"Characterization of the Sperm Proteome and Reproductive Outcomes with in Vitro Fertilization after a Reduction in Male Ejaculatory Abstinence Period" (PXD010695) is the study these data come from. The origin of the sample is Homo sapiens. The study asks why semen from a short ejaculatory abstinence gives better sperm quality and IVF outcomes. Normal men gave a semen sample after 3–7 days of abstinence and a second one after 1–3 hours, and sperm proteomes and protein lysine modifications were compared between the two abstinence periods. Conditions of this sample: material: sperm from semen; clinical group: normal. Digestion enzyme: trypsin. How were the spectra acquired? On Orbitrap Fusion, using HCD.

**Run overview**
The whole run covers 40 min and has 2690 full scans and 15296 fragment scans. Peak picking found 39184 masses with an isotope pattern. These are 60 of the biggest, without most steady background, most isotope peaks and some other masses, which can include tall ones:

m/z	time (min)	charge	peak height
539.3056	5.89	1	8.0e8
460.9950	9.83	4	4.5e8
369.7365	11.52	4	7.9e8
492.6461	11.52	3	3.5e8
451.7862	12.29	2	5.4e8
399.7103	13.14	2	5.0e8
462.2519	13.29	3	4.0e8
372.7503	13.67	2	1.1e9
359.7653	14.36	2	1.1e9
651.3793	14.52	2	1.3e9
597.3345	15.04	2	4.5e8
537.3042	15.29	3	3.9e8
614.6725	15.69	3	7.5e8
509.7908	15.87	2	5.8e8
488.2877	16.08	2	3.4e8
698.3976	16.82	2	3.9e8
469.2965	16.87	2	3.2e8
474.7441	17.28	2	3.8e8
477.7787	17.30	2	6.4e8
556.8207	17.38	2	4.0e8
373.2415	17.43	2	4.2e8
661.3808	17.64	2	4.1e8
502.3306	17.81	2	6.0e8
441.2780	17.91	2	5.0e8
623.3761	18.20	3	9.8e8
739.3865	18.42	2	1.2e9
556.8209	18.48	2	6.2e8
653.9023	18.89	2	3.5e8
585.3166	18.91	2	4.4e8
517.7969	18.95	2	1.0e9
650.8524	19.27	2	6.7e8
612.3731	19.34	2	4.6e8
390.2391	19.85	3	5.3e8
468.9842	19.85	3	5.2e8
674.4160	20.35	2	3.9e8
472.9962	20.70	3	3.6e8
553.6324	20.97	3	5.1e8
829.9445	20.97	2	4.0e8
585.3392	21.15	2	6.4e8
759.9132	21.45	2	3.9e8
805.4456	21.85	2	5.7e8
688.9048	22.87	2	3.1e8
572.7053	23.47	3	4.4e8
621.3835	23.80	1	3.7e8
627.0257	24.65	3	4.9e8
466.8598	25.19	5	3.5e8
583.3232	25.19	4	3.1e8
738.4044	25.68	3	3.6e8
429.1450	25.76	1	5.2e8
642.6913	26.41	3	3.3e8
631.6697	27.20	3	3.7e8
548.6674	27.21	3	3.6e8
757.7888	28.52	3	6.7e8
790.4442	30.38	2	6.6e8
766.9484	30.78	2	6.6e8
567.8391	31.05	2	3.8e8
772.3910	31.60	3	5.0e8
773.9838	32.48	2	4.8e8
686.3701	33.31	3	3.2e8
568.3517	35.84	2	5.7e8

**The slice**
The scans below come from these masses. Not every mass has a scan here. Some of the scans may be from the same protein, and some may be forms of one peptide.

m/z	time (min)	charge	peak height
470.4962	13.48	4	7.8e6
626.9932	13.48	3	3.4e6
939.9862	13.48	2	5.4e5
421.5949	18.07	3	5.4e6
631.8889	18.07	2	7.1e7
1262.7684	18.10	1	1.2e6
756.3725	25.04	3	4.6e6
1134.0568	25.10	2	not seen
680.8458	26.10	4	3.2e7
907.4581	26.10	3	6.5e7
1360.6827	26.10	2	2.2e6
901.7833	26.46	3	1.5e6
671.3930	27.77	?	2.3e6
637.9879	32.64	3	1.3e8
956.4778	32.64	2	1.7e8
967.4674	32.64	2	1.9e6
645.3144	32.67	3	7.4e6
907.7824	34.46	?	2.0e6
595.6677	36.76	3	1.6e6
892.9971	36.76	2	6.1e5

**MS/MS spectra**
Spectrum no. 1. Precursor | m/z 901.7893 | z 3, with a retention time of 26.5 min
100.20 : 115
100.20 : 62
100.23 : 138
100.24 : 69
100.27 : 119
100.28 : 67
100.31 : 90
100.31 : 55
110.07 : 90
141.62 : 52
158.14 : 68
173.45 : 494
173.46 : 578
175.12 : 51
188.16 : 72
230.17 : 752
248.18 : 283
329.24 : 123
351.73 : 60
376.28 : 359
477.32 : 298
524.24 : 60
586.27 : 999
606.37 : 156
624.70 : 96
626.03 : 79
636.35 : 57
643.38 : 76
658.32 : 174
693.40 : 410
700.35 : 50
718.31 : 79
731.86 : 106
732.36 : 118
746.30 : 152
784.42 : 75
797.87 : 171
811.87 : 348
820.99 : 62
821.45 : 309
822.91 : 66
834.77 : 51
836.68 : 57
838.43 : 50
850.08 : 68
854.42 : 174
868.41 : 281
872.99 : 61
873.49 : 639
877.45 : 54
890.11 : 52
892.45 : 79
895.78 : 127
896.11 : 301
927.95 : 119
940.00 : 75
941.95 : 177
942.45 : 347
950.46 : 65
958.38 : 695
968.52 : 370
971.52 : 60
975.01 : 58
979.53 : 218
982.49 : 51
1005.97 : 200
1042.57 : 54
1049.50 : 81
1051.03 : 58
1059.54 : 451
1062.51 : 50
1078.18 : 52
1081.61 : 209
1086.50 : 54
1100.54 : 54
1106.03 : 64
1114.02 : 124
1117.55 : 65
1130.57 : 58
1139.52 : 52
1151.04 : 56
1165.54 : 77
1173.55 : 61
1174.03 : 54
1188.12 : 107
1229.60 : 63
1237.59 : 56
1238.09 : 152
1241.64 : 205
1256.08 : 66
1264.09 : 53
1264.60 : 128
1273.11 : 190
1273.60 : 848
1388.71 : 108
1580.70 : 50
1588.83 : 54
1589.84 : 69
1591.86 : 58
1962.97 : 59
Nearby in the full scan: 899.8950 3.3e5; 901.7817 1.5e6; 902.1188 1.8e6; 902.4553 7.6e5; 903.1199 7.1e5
Identified fragments:
586.27 b4
230.17 intact tag
958.38 b7
873.49 y10++
1059.54 y13++
693.40 y4
968.52 y6
376.28 y1
811.87 b10++
942.45 b12++ 13C
821.45 y5
896.11 parent-NH3+++
477.32 y2
868.41 b11++
979.53 y12++
1081.61 y7
1241.64 y8
1005.97 b13++
941.95 b12++
658.32 b8++
606.37 y3
746.30 b5
895.78 parent-H2O+++
1114.02 b15++
732.36 b9++ 13C
1388.71 y9
731.86 b9++
1049.50 b14++
718.31 a5
1051.03 y13-NH3++
877.45 internal PDK[TMT6plex]FC[Carbamidomethyl]
Candidate: [TMT6plex]-N[Ammonia-loss]GSDC[Carbamidomethyl]PDK[TMT6plex]FC[Carbamidomethyl]LFQSETK[TMT6plex] (very low)
Protein: Lactotransferrin (LTF, P02788), if the peptide is right

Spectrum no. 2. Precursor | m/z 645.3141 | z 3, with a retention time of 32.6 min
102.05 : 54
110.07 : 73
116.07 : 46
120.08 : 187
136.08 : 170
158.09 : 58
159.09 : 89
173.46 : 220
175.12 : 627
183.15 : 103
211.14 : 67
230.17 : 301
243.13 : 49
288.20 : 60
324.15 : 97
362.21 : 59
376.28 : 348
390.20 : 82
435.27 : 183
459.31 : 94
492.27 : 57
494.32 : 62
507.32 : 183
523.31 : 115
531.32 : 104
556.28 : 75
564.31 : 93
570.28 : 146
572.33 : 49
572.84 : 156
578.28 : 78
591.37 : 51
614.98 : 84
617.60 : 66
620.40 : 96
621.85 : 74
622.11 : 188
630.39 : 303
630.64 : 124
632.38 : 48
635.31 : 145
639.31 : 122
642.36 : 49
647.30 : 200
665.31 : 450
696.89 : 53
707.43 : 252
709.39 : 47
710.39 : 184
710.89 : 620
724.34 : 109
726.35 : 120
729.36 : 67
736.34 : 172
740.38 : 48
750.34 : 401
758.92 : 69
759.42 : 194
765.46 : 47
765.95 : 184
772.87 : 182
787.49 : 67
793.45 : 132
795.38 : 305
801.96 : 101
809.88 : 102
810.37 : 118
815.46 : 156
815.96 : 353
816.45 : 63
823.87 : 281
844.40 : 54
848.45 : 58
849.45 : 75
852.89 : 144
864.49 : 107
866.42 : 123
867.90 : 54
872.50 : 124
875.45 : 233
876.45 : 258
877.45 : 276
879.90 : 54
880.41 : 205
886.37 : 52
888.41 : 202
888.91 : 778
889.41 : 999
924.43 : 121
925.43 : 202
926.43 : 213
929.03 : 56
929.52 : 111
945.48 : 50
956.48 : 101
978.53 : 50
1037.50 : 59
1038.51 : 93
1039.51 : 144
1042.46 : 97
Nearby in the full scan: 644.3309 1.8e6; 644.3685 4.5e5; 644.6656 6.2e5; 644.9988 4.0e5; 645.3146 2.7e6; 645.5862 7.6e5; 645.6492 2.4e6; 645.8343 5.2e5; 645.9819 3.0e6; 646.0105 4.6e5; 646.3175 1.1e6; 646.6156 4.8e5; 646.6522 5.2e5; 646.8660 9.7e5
Identified fragments:
175.12 y1
665.31 b4
795.38 y6
230.17 intact tag
877.45 b6 13C2
876.45 b6 13C
875.45 b6
647.30 b4-H2O
120.08 imm(F)
435.27 y3
772.87 y13++
635.31 y10++
639.31 parent-H2O+++
724.34 y5
1042.46 y8-NH3
564.31 y4
390.20 b1
578.28 b3
729.36 y12++
288.20 y2
362.21 a1
158.09 y1-NH3
102.05 imm(E)
Candidate: [TMT6plex]-C[Carbamidomethyl]STSPLLEAC[Carbamidomethyl]EFLR and a sodium ion in place of a proton (+21.982 Da), position not fixed by the fragments (fairly high)
Protein: Lactotransferrin (LTF, P02788)

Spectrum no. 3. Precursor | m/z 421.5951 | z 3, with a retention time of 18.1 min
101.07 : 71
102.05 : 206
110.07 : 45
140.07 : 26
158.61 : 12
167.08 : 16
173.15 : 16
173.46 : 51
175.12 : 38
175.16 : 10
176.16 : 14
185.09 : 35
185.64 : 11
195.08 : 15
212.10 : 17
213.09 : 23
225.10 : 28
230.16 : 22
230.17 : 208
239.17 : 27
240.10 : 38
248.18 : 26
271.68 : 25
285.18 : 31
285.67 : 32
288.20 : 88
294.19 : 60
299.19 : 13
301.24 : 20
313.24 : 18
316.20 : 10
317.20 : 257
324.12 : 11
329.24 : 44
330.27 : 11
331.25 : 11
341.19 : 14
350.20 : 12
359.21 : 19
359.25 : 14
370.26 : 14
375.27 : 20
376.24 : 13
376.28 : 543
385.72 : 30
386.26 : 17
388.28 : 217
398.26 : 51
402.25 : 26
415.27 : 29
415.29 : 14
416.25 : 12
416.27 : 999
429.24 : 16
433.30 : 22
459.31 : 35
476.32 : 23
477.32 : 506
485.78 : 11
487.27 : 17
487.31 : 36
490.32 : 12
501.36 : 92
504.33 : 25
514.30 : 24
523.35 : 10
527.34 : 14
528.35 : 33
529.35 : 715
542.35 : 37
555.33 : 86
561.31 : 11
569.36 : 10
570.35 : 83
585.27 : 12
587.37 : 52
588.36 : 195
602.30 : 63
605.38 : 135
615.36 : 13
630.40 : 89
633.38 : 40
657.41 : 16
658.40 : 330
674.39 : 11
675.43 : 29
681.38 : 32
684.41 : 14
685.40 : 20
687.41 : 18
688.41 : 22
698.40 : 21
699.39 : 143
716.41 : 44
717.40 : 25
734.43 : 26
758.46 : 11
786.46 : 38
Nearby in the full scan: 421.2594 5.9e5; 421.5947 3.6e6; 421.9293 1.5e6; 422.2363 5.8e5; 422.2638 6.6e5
Identified fragments:
416.27 b2
529.35 b3
376.28 y1
477.32 y2
658.40 b4
317.20 b1
388.28 a2
230.17 intact tag
102.05 imm(E)
588.36 y3-NH3
605.38 y3
501.36 a3
630.40 a4
101.07 imm(Q)
294.19 y3-H2O++
587.37 y3-H2O
398.26 b2-H2O
716.41 y4-H2O
786.46 b5
459.31 y2-H2O
239.17 y2++
734.43 y4
717.40 y4-NH3
230.16 y2-H2O++
359.25 y1-NH3
758.46 a5
Candidate: [TMT6plex]-SVLEQTK[TMT6plex] (high)
Protein: Heat shock 70 kDa protein 4 (HSPA4, P34932)

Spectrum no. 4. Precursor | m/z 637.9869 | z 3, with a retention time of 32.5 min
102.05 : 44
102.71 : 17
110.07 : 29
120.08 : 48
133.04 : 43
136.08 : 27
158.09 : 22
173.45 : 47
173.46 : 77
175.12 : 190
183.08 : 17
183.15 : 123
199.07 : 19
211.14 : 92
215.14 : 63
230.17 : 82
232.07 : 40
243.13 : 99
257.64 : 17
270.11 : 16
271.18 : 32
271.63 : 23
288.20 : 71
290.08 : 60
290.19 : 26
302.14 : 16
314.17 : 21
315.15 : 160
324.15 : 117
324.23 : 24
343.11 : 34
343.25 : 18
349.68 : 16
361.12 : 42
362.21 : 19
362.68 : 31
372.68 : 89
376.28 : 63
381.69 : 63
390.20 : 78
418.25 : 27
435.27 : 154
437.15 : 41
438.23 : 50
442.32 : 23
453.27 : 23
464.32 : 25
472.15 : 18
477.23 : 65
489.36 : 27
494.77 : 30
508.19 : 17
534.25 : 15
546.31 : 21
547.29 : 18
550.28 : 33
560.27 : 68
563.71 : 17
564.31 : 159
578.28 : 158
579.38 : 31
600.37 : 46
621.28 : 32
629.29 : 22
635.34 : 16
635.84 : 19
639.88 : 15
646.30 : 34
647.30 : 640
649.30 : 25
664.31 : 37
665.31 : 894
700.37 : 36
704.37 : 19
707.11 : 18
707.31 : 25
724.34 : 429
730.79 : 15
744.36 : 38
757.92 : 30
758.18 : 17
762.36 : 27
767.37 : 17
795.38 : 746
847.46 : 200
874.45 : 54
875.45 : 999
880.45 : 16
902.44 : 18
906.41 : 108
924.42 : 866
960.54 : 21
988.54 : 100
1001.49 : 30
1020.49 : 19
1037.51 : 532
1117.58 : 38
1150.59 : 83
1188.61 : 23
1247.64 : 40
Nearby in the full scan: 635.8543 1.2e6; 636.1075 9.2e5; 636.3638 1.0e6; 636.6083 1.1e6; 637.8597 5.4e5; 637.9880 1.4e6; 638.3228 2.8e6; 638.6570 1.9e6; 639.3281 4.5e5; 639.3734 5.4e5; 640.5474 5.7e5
Against scan 2, the neutral mass is about 21.98 Da lighter. The peaks in common include scan 2's b4, b6, y1, y2, y3, y4, y5 and y6.
Identified fragments:
875.45 b6
665.31 b4
924.42 y7
795.38 y6
647.30 b4-H2O
1037.51 y8
724.34 y5
847.46 a6
175.12 y1
564.31 y4
578.28 b3
435.27 y3
183.15 internal PL-CO
906.41 y7-H2O
988.54 b7
243.13 internal LE
211.14 internal PL
1150.59 y9
230.17 intact tag
390.20 b1
288.20 y2
560.27 b3-H2O
477.23 b2
215.14 internal LE-CO
290.08 internal C[Carbamidomethyl]E
120.08 imm(F)
102.05 imm(E)
133.04 imm(C(cam))
361.12 internal EAC[Carbamidomethyl]
437.15 internal C[Carbamidomethyl]EF
232.07 internal AC[Carbamidomethyl]
1247.64 y10
744.36 b5-H2O
1117.58 b8
343.11 internal EAC[Carbamidomethyl]-H2O
550.28 a3
271.18 y2-NH3
362.68 y5++
418.25 y3-NH3
762.36 b5
707.31 y5-NH3
324.23 internal PLL
453.27 internal PLLE
1188.61 b9
158.09 y1-NH3
314.17 internal LEA
546.31 y4-H2O
960.54 a7
1020.49 y8-NH3
362.21 a1
547.29 y4-NH3
508.19 internal AC[Carbamidomethyl]EF
Candidate: [TMT6plex]-C[Carbamidomethyl]STSPLLEAC[Carbamidomethyl]EFLR (high)
Protein: Lactotransferrin (LTF, P02788)

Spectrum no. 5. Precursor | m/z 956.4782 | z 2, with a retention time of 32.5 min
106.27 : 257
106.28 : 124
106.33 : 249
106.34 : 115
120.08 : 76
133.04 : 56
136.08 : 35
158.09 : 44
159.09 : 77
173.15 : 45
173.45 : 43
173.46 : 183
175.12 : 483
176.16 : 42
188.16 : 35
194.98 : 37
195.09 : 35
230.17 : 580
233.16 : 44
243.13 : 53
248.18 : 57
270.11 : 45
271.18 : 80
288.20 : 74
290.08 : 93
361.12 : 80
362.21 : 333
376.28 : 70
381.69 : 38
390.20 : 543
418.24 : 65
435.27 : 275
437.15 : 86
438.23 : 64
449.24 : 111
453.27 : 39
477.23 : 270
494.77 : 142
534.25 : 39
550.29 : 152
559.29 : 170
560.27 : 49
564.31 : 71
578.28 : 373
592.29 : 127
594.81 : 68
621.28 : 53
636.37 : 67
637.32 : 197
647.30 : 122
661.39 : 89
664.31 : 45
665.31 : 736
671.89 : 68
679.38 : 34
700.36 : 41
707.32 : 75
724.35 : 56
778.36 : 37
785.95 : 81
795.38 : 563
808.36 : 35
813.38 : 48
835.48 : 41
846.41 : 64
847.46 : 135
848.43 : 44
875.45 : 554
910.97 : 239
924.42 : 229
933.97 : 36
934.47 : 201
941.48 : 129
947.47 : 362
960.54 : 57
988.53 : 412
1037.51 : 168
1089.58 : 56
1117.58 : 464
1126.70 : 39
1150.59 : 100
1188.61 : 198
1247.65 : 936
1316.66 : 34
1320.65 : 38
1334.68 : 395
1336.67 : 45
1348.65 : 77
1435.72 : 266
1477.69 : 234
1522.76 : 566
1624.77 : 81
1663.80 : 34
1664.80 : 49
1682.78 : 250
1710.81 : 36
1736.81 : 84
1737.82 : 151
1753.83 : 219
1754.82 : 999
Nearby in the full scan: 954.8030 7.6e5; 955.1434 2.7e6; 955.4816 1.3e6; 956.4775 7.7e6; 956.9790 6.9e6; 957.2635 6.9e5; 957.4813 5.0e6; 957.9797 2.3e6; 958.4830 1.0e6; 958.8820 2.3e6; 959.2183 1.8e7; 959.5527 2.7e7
The same neutral mass as scan 4, at another charge and at about the same time. The peaks in common include that scan's y3, y4, y5, y6, y7, y8, y9 and y10.
Identified fragments:
1247.65 y10
665.31 b4
230.17 intact tag
1522.76 y13
795.38 y6
875.45 b6
390.20 b1
175.12 y1
1117.58 b8
988.53 b7
1334.68 y11
578.28 b3
947.47 parent-H2O++
362.21 a1
435.27 y3
477.23 b2
1435.72 y12
1477.69 b11
924.42 y7
1188.61 b9
637.32 a4
1037.51 y8
550.29 a3
647.30 b4-H2O
449.24 a2
1150.59 y9
290.08 internal C[Carbamidomethyl]E
437.15 internal C[Carbamidomethyl]EF
1624.77 b12
361.12 internal EAC[Carbamidomethyl]
271.18 y2-NH3
1348.65 b10
120.08 imm(F)
707.32 y5-NH3
288.20 y2
564.31 y4
418.24 y3-NH3
960.54 a7
724.35 y5
1089.58 a8
133.04 imm(C(cam))
243.13 internal LE
560.27 b3-H2O
158.09 y1-NH3
453.27 internal PLLE
1320.65 a10
778.36 y6-NH3
1316.66 y11-H2O
Candidate: [TMT6plex]-C[Carbamidomethyl]STSPLLEAC[Carbamidomethyl]EFLR (high)
Protein: Lactotransferrin (LTF, P02788)

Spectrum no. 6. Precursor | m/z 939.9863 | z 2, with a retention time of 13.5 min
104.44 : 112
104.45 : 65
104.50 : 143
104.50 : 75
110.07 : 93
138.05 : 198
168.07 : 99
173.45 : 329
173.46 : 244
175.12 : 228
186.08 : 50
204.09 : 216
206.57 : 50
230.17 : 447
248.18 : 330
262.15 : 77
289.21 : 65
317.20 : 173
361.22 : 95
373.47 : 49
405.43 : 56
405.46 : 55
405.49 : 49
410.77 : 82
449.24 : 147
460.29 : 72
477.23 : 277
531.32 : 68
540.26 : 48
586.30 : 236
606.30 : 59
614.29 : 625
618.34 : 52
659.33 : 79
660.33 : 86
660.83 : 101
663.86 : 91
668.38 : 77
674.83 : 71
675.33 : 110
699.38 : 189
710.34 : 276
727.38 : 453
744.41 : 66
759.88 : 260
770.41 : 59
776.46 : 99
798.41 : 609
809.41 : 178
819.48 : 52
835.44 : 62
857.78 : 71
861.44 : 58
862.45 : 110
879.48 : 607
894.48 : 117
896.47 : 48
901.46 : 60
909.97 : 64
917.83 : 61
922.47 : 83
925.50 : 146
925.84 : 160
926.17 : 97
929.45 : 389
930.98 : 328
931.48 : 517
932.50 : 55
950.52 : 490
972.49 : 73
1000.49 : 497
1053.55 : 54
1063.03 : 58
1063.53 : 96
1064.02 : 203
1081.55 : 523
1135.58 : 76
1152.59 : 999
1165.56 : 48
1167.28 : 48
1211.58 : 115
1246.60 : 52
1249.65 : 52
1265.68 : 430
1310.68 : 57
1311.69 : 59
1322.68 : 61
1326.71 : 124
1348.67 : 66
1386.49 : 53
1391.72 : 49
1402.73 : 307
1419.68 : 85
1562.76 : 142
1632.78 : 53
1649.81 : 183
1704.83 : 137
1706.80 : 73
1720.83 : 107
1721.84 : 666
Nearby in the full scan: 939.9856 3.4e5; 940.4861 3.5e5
Identified fragments:
1152.59 y11
614.29 b3
798.41 b5
879.48 y8
1081.55 y10
931.48 parent-NH3++
1000.49 b7
950.52 y9
727.38 b4
230.17 intact tag
1265.68 y12
929.45 b6
930.98 parent-H2O++
1402.73 y13
477.23 b2
710.34 b11++
759.88 b12++
586.30 a3
175.12 y1
699.38 a4
809.41 b13++
317.20 b1
449.24 a2
1562.76 y14
1211.58 b9
675.33 b10++ 13C
862.45 y8-NH3
361.22 y3
110.07 imm(H)
1419.68 b11
262.15 y2
668.38 y6
1135.58 y11-NH3
972.49 a7
460.29 y4
674.83 b10++
531.32 y5
289.21 a1
901.46 a6
606.30 b9++
770.41 a5
932.50 y9-H2O
618.34 internal PNHAVV
Candidate: [TMT6plex]-SC[Carbamidomethyl]HLAMAPNHAVVSR (high)
Protein: Lactotransferrin (LTF, P02788)

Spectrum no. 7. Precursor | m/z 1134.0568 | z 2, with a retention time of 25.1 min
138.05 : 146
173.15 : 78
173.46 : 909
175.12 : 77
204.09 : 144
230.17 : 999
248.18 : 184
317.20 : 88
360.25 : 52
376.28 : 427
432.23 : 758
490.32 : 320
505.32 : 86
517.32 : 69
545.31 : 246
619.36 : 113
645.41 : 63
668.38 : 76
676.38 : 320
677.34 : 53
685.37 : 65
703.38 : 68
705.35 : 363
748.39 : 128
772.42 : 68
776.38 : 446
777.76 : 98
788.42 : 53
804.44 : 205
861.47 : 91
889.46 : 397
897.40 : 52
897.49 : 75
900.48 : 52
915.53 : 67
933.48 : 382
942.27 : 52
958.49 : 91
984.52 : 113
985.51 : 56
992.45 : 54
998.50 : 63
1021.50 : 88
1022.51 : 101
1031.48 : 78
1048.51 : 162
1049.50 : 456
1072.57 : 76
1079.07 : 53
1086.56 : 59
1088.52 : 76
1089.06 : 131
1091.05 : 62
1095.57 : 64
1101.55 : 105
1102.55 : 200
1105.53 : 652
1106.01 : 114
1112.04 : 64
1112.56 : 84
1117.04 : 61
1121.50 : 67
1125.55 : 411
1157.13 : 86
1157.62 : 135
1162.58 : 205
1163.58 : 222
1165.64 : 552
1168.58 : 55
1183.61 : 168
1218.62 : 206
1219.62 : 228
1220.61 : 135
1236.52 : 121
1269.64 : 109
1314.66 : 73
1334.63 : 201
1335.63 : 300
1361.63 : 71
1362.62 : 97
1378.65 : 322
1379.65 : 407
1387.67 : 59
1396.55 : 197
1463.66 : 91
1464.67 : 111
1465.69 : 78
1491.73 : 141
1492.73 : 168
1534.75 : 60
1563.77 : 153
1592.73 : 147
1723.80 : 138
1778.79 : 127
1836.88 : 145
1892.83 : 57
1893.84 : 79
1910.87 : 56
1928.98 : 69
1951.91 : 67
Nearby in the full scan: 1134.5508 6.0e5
Identified fragments:
230.17 intact tag
432.23 b2
1105.53 y8
1049.50 b7
776.38 b5
376.28 y1
1125.55 parent-NH3++
1379.65 y10 13C
889.46 b6
933.48 y6
705.35 b4
1378.65 y10
490.32 y2
676.38 y4
1335.63 b10 13C
545.31 b3
1219.62 y9 13C
1163.58 b8 13C
1218.62 y9
804.44 y5
1162.58 b8
1334.63 b10
1492.73 y11 13C
1048.51 y7
1491.73 y11
748.39 a5
619.36 y3
1464.67 b11 13C
1022.51 a7 13C
861.47 a6
1463.66 b11
317.20 b1
1021.50 a7
1031.48 b7-H2O
1361.63 y10-NH3
517.32 a3
Candidate: [TMT6plex]-SN[Deamidated]LC[Carbamidomethyl]ALC[Carbamidomethyl]IGDEQGENK[TMT6plex] (high)
Protein: Lactotransferrin (LTF, P02788)

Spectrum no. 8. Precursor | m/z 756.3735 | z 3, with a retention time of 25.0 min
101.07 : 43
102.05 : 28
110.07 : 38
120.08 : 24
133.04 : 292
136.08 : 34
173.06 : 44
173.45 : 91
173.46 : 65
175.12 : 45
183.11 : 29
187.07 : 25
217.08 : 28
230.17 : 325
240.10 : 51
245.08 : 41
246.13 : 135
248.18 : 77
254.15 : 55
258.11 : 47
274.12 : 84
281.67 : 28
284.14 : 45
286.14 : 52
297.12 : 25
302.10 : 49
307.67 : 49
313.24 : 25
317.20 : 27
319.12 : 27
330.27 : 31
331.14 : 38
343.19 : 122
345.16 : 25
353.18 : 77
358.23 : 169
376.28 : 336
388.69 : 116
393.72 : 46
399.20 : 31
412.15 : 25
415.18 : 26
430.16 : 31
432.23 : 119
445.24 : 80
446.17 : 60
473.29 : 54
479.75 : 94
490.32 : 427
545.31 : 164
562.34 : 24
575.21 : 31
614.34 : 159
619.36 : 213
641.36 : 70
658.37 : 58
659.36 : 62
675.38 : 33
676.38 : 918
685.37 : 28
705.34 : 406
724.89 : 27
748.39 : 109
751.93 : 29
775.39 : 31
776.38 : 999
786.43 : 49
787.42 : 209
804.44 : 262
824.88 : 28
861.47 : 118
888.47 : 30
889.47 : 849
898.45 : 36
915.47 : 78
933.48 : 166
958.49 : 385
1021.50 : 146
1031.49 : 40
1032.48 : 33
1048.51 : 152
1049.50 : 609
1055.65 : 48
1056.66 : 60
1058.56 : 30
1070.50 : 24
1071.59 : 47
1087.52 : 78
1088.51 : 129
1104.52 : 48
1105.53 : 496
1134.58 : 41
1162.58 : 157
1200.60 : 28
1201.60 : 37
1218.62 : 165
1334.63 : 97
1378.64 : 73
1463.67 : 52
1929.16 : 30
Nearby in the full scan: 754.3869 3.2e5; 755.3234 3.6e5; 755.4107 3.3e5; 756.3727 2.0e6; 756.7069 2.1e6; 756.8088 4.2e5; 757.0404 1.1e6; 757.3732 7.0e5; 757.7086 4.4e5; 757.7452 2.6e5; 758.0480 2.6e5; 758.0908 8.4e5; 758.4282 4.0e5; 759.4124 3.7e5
The same neutral mass as scan 7, at another charge and at about the same time. Shared peaks include scan 7's y3, y4, y5, y6, y7, y8, y9 and y10.
Identified fragments:
776.38 b5
676.38 y4
889.47 b6
1049.50 b7
1105.53 y8
490.32 y2
705.34 b4
376.28 y1
230.17 intact tag
133.04 imm(C(cam))
804.44 y5
619.36 y3
787.42 y5-NH3
933.48 y6
1218.62 y9
545.31 b3
1162.58 b8
1048.51 y7
1021.50 a7
246.13 internal LC[Carbamidomethyl]-CO
1088.51 y8-NH3
432.23 b2
861.47 a6
748.39 a5
1334.63 b10
274.12 internal LC[Carbamidomethyl]
1087.52 y8-H2O
915.47 y6-H2O
1378.64 y10
659.36 y4-NH3
446.17 internal C[Carbamidomethyl]IGD
658.37 y4-H2O
473.29 y2-NH3
286.14 internal IGD
1463.67 b11
240.10 internal EQ-H2O
302.10 internal GDE
786.43 y5-H2O
258.11 internal EQ
393.72 y5-H2O++
173.06 internal GD
101.07 imm(Q)
245.08 internal DE
1134.58 a8
1031.49 b7-H2O
331.14 internal C[Carbamidomethyl]IG
1201.60 b9-H2O
430.16 internal GDEQ
1200.60 y9-H2O
217.08 internal DE-CO
102.05 imm(E)
317.20 b1
415.18 internal IGDE
345.16 internal LC[Carbamidomethyl]A
187.07 internal GE
Candidate: [TMT6plex]-SN[Deamidated]LC[Carbamidomethyl]ALC[Carbamidomethyl]IGDEQGENK[TMT6plex] (high)
Protein: Lactotransferrin (LTF, P02788)

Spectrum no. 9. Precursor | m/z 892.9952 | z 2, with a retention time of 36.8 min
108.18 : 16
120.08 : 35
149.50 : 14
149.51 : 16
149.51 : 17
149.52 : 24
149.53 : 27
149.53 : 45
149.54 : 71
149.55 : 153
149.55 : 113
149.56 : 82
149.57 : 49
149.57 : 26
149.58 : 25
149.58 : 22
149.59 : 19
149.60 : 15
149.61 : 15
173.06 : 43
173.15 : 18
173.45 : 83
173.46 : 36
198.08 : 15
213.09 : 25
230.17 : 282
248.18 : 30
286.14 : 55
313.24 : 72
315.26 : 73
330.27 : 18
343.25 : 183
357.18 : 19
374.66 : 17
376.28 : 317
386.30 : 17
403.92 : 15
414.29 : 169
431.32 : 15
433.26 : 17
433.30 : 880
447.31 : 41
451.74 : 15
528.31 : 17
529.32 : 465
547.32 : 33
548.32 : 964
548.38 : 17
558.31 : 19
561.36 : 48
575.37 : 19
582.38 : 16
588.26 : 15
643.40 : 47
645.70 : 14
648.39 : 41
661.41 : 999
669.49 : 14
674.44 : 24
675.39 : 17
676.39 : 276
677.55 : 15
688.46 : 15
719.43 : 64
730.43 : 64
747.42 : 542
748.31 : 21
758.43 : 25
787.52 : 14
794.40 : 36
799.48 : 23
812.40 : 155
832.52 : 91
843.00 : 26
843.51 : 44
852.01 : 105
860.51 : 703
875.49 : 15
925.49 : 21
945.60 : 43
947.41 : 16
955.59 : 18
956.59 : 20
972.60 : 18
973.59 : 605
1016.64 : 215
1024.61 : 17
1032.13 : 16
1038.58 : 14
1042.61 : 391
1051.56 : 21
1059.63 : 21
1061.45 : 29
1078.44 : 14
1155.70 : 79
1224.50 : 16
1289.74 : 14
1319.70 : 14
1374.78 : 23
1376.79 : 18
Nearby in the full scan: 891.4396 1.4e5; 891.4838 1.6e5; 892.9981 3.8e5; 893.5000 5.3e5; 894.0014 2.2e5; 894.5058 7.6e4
Identified fragments:
661.41 y4
548.32 y3
433.30 y2
860.51 b6
973.59 b7
747.42 b5
529.32 b3
376.28 y1
230.17 intact tag
676.39 b4
343.25 b1
414.29 b2
812.40 y5
832.52 a6
315.26 a1
719.43 a5
286.14 internal LDG
643.40 y4-H2O
945.60 a7
173.06 internal DG
648.39 a4
794.40 y5-H2O
120.08 imm(F)
925.49 y6
386.30 a2
1038.58 y7
Candidate: [TMT6plex]-LADFALLC[Trioxidation]LDGK[TMT6plex] (fairly high)
Protein: Lactotransferrin (LTF, P02788)

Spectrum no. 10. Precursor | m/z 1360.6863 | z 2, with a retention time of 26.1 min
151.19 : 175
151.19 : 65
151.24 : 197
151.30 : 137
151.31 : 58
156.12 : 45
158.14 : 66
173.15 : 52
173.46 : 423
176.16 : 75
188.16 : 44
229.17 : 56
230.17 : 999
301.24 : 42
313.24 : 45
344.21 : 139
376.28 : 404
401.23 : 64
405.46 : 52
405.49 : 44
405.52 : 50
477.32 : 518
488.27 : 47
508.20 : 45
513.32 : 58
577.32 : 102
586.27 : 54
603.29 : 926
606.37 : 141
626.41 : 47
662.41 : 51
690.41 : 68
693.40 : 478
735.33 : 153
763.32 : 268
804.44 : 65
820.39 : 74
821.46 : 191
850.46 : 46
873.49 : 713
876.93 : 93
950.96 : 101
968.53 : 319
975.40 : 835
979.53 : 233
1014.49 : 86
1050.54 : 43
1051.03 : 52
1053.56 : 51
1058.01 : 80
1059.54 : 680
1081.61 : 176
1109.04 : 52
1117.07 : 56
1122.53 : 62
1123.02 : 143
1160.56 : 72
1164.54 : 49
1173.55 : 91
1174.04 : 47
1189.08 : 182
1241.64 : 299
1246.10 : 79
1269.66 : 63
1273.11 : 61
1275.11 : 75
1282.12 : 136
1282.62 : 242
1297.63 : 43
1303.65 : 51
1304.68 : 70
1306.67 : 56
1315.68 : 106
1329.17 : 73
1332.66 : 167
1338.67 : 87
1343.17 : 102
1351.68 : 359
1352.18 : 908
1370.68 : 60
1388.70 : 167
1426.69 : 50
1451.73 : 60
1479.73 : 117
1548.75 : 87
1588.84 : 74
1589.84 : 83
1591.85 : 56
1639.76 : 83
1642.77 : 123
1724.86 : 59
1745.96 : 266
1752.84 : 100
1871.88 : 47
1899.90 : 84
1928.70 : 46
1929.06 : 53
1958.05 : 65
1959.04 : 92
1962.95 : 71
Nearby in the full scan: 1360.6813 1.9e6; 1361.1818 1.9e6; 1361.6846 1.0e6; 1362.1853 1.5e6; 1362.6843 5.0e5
Identified fragments:
230.17 intact tag
603.29 b4
1352.18 parent-NH3++
975.40 b7
873.49 y10++
1059.54 y13++
477.32 y2
693.40 y4
376.28 y1
1351.68 parent-H2O++
968.53 y6
1241.64 y8
763.32 b5
1745.96 y10
979.53 y12++
821.46 y5
1189.08 y16++
1081.61 y7
1388.70 y9
1332.66 b8
735.33 a5
1123.02 b15++ 13C
606.37 y3
344.21 b1
1479.73 b9
1752.84 b11
876.93 b11++
1014.49 b13++
1899.90 b12
1639.76 b10
1058.01 b14++
820.39 b10++
1160.56 y15++
1958.05 y12
804.44 y5-NH3
401.23 b2
1122.53 b15++
1451.73 a9
1724.86 a11
586.27 b4-NH3
1051.03 y13-NH3++
1164.54 b16-NH3++
488.27 b3
1050.54 y13-H2O++
Candidate: [TMT6plex]-NGSDC[Carbamidomethyl]PDK[TMT6plex]FC[Carbamidomethyl]LFQSETK[TMT6plex] (high)
Protein: Lactotransferrin (LTF, P02788)

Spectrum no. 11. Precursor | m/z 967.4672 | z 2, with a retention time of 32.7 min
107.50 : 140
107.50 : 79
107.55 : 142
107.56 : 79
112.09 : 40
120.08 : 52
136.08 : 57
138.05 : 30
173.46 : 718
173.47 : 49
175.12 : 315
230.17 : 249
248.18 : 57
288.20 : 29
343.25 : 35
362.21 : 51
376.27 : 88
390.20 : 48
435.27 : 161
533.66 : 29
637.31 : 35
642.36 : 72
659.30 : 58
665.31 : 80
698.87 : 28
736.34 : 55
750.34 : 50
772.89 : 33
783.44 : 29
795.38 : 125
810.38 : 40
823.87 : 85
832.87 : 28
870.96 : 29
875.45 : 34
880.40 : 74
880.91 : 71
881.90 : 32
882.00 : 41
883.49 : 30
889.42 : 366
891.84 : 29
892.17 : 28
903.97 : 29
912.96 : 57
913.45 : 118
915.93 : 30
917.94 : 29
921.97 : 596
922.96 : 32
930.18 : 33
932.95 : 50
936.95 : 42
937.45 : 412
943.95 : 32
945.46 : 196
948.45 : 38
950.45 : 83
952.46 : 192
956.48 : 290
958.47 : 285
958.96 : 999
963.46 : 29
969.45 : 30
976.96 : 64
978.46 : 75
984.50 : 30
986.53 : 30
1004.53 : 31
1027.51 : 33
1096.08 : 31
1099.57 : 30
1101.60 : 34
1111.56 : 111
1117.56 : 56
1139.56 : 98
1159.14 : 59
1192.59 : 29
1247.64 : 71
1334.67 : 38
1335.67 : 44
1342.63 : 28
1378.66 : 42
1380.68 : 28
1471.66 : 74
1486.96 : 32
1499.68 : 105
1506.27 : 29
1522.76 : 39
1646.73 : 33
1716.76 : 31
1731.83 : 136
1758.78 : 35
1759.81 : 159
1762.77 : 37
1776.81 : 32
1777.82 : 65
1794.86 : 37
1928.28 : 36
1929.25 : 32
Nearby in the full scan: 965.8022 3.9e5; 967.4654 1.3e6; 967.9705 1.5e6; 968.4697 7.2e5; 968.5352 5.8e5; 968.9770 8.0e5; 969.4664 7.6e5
The same neutral mass as scan 2, in a different charge state and at about the same time. Shared peaks include scan 2's b1, b4, b6, y1, y2, y3, y6 and y13++.
Identified fragments:
958.96 parent-NH3++
175.12 y1
958.47 parent-H2O++
230.17 intact tag
435.27 y3
1759.81 b13
1731.83 a13
795.38 y6
1111.56 a8
1499.68 b11
1139.56 b8
665.31 b4
120.08 imm(F)
362.21 a1
390.20 b1
112.09 imm(R-NH3)
637.31 a4
875.45 b6
772.89 y13++
1646.73 b12
1192.59 b9-H2O
288.20 y2
Candidate: [TMT6plex]-C[Carbamidomethyl]STSPLLEAC[Carbamidomethyl]EFLR and a sodium ion in place of a proton (+21.982 Da), position not fixed by the fragments (fairly high)
Protein: Lactotransferrin (LTF, P02788)

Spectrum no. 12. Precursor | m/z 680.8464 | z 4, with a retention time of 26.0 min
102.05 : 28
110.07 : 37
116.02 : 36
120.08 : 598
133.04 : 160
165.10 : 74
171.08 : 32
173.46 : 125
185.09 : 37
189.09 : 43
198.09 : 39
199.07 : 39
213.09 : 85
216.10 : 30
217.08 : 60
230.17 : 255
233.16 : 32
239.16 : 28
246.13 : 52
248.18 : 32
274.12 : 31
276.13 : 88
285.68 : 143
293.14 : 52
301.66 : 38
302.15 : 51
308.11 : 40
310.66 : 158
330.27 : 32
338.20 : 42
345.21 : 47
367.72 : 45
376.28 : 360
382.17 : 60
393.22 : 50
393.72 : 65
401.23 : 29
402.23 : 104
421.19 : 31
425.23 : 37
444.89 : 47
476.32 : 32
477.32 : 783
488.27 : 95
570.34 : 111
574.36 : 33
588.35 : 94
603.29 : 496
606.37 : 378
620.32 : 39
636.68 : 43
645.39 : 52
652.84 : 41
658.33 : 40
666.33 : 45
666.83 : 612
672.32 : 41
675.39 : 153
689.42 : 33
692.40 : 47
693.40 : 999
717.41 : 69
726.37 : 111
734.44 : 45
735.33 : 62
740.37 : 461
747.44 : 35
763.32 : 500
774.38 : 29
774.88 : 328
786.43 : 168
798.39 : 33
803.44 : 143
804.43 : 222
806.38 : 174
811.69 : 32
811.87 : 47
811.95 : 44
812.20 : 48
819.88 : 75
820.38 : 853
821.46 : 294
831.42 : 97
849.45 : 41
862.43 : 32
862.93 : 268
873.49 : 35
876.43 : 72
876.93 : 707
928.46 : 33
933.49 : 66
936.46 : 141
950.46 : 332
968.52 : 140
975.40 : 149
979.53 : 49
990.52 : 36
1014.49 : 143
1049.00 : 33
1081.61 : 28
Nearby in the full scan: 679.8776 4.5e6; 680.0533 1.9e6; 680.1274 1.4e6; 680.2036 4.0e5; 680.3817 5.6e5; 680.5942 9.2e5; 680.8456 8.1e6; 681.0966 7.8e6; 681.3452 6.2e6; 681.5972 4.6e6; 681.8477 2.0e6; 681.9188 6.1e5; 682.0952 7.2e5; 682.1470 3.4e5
Same neutral mass as scan 10, in a different charge state and at about the same time. Shared peaks include scan 10's y2, y3, y4, y5, y6, y7, y10++ and y12++.
Identified fragments:
693.40 y4
820.38 b10++
477.32 y2
876.93 b11++
666.83 b8++
120.08 imm(F)
763.32 b5
603.29 b4
740.37 b9++
606.37 y3
376.28 y1
950.46 b12++
821.46 y5
230.17 intact tag
804.43 y5-NH3
133.04 imm(C(cam))
675.39 y4-H2O
975.40 b7
1014.49 b13++
803.44 y5-H2O
968.52 y6
570.34 internal PDK[TMT6plex]
402.23 y5-H2O++
488.27 b3
588.35 y3-H2O
276.13 internal FQ
213.09 internal PD
717.41 internal PDK[TMT6plex]F
735.33 a5
217.08 internal SE
246.13 internal C[Carbamidomethyl]L-CO
979.53 y12++
811.87 b10-NH3++
189.09 internal SE-CO
338.20 y4-H2O++
658.33 b8-NH3++
308.11 internal FC[Carbamidomethyl]
199.07 internal SE-H2O
198.09 internal QS-H2O
185.09 internal PD-CO
990.52 internal PDK[TMT6plex]FC[Carbamidomethyl]L
873.49 y10++
1049.00 b14-H2O++
421.19 internal FC[Carbamidomethyl]L
274.12 internal C[Carbamidomethyl]L
216.10 internal QS
401.23 b2
1081.61 y7
239.16 y2++
102.05 imm(E)
Candidate: [TMT6plex]-NGSDC[Carbamidomethyl]PDK[TMT6plex]FC[Carbamidomethyl]LFQSETK[TMT6plex] (high)
Protein: Lactotransferrin (LTF, P02788)

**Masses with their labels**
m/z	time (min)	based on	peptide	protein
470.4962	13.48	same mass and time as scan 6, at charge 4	[TMT6plex]-SC[Carbamidomethyl]HLAMAPNHAVVSR	LTF
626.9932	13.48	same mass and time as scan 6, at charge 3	[TMT6plex]-SC[Carbamidomethyl]HLAMAPNHAVVSR	LTF
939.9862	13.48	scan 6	[TMT6plex]-SC[Carbamidomethyl]HLAMAPNHAVVSR	LTF
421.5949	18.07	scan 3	[TMT6plex]-SVLEQTK[TMT6plex]	HSPA4
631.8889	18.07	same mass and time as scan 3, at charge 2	[TMT6plex]-SVLEQTK[TMT6plex]	HSPA4
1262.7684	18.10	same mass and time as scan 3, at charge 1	[TMT6plex]-SVLEQTK[TMT6plex]	HSPA4
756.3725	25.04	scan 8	[TMT6plex]-SN[Deamidated]LC[Carbamidomethyl]ALC[Carbamidomethyl]IGDEQGENK[TMT6plex]	LTF
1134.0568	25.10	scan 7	[TMT6plex]-SN[Deamidated]LC[Carbamidomethyl]ALC[Carbamidomethyl]IGDEQGENK[TMT6plex]	LTF
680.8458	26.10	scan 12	[TMT6plex]-NGSDC[Carbamidomethyl]PDK[TMT6plex]FC[Carbamidomethyl]LFQSETK[TMT6plex]	LTF
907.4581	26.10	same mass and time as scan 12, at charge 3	[TMT6plex]-NGSDC[Carbamidomethyl]PDK[TMT6plex]FC[Carbamidomethyl]LFQSETK[TMT6plex]	LTF
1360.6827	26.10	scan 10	[TMT6plex]-NGSDC[Carbamidomethyl]PDK[TMT6plex]FC[Carbamidomethyl]LFQSETK[TMT6plex]	LTF
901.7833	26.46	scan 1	[TMT6plex]-N[Ammonia-loss]GSDC[Carbamidomethyl]PDK[TMT6plex]FC[Carbamidomethyl]LFQSETK[TMT6plex] (only a guess)	LTF, if the peptide is right
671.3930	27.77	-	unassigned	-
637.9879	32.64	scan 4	[TMT6plex]-C[Carbamidomethyl]STSPLLEAC[Carbamidomethyl]EFLR	LTF
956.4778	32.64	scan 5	[TMT6plex]-C[Carbamidomethyl]STSPLLEAC[Carbamidomethyl]EFLR	LTF
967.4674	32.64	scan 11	[TMT6plex]-C[Carbamidomethyl]STSPLLEAC[Carbamidomethyl]EFLR plus a sodium ion in place of a proton (+21.982 Da), site not determined	LTF
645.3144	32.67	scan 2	[TMT6plex]-C[Carbamidomethyl]STSPLLEAC[Carbamidomethyl]EFLR + a sodium ion in place of a proton (+21.982 Da) (site open)	LTF
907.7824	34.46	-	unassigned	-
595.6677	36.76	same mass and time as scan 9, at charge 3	[TMT6plex]-LADFALLC[Trioxidation]LDGK[TMT6plex]	LTF
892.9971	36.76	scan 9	[TMT6plex]-LADFALLC[Trioxidation]LDGK[TMT6plex]	LTF

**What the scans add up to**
- Scans 2, 4, 5, 6, 7, 8, 9, 10, 11 and 12: 5 peptides of Lactotransferrin (LTF, P02788). These scans cover residues 520-535, 587-598, 607-621, 642-658 and 696-709 of its 710 residues. Scan 1 may belong here too.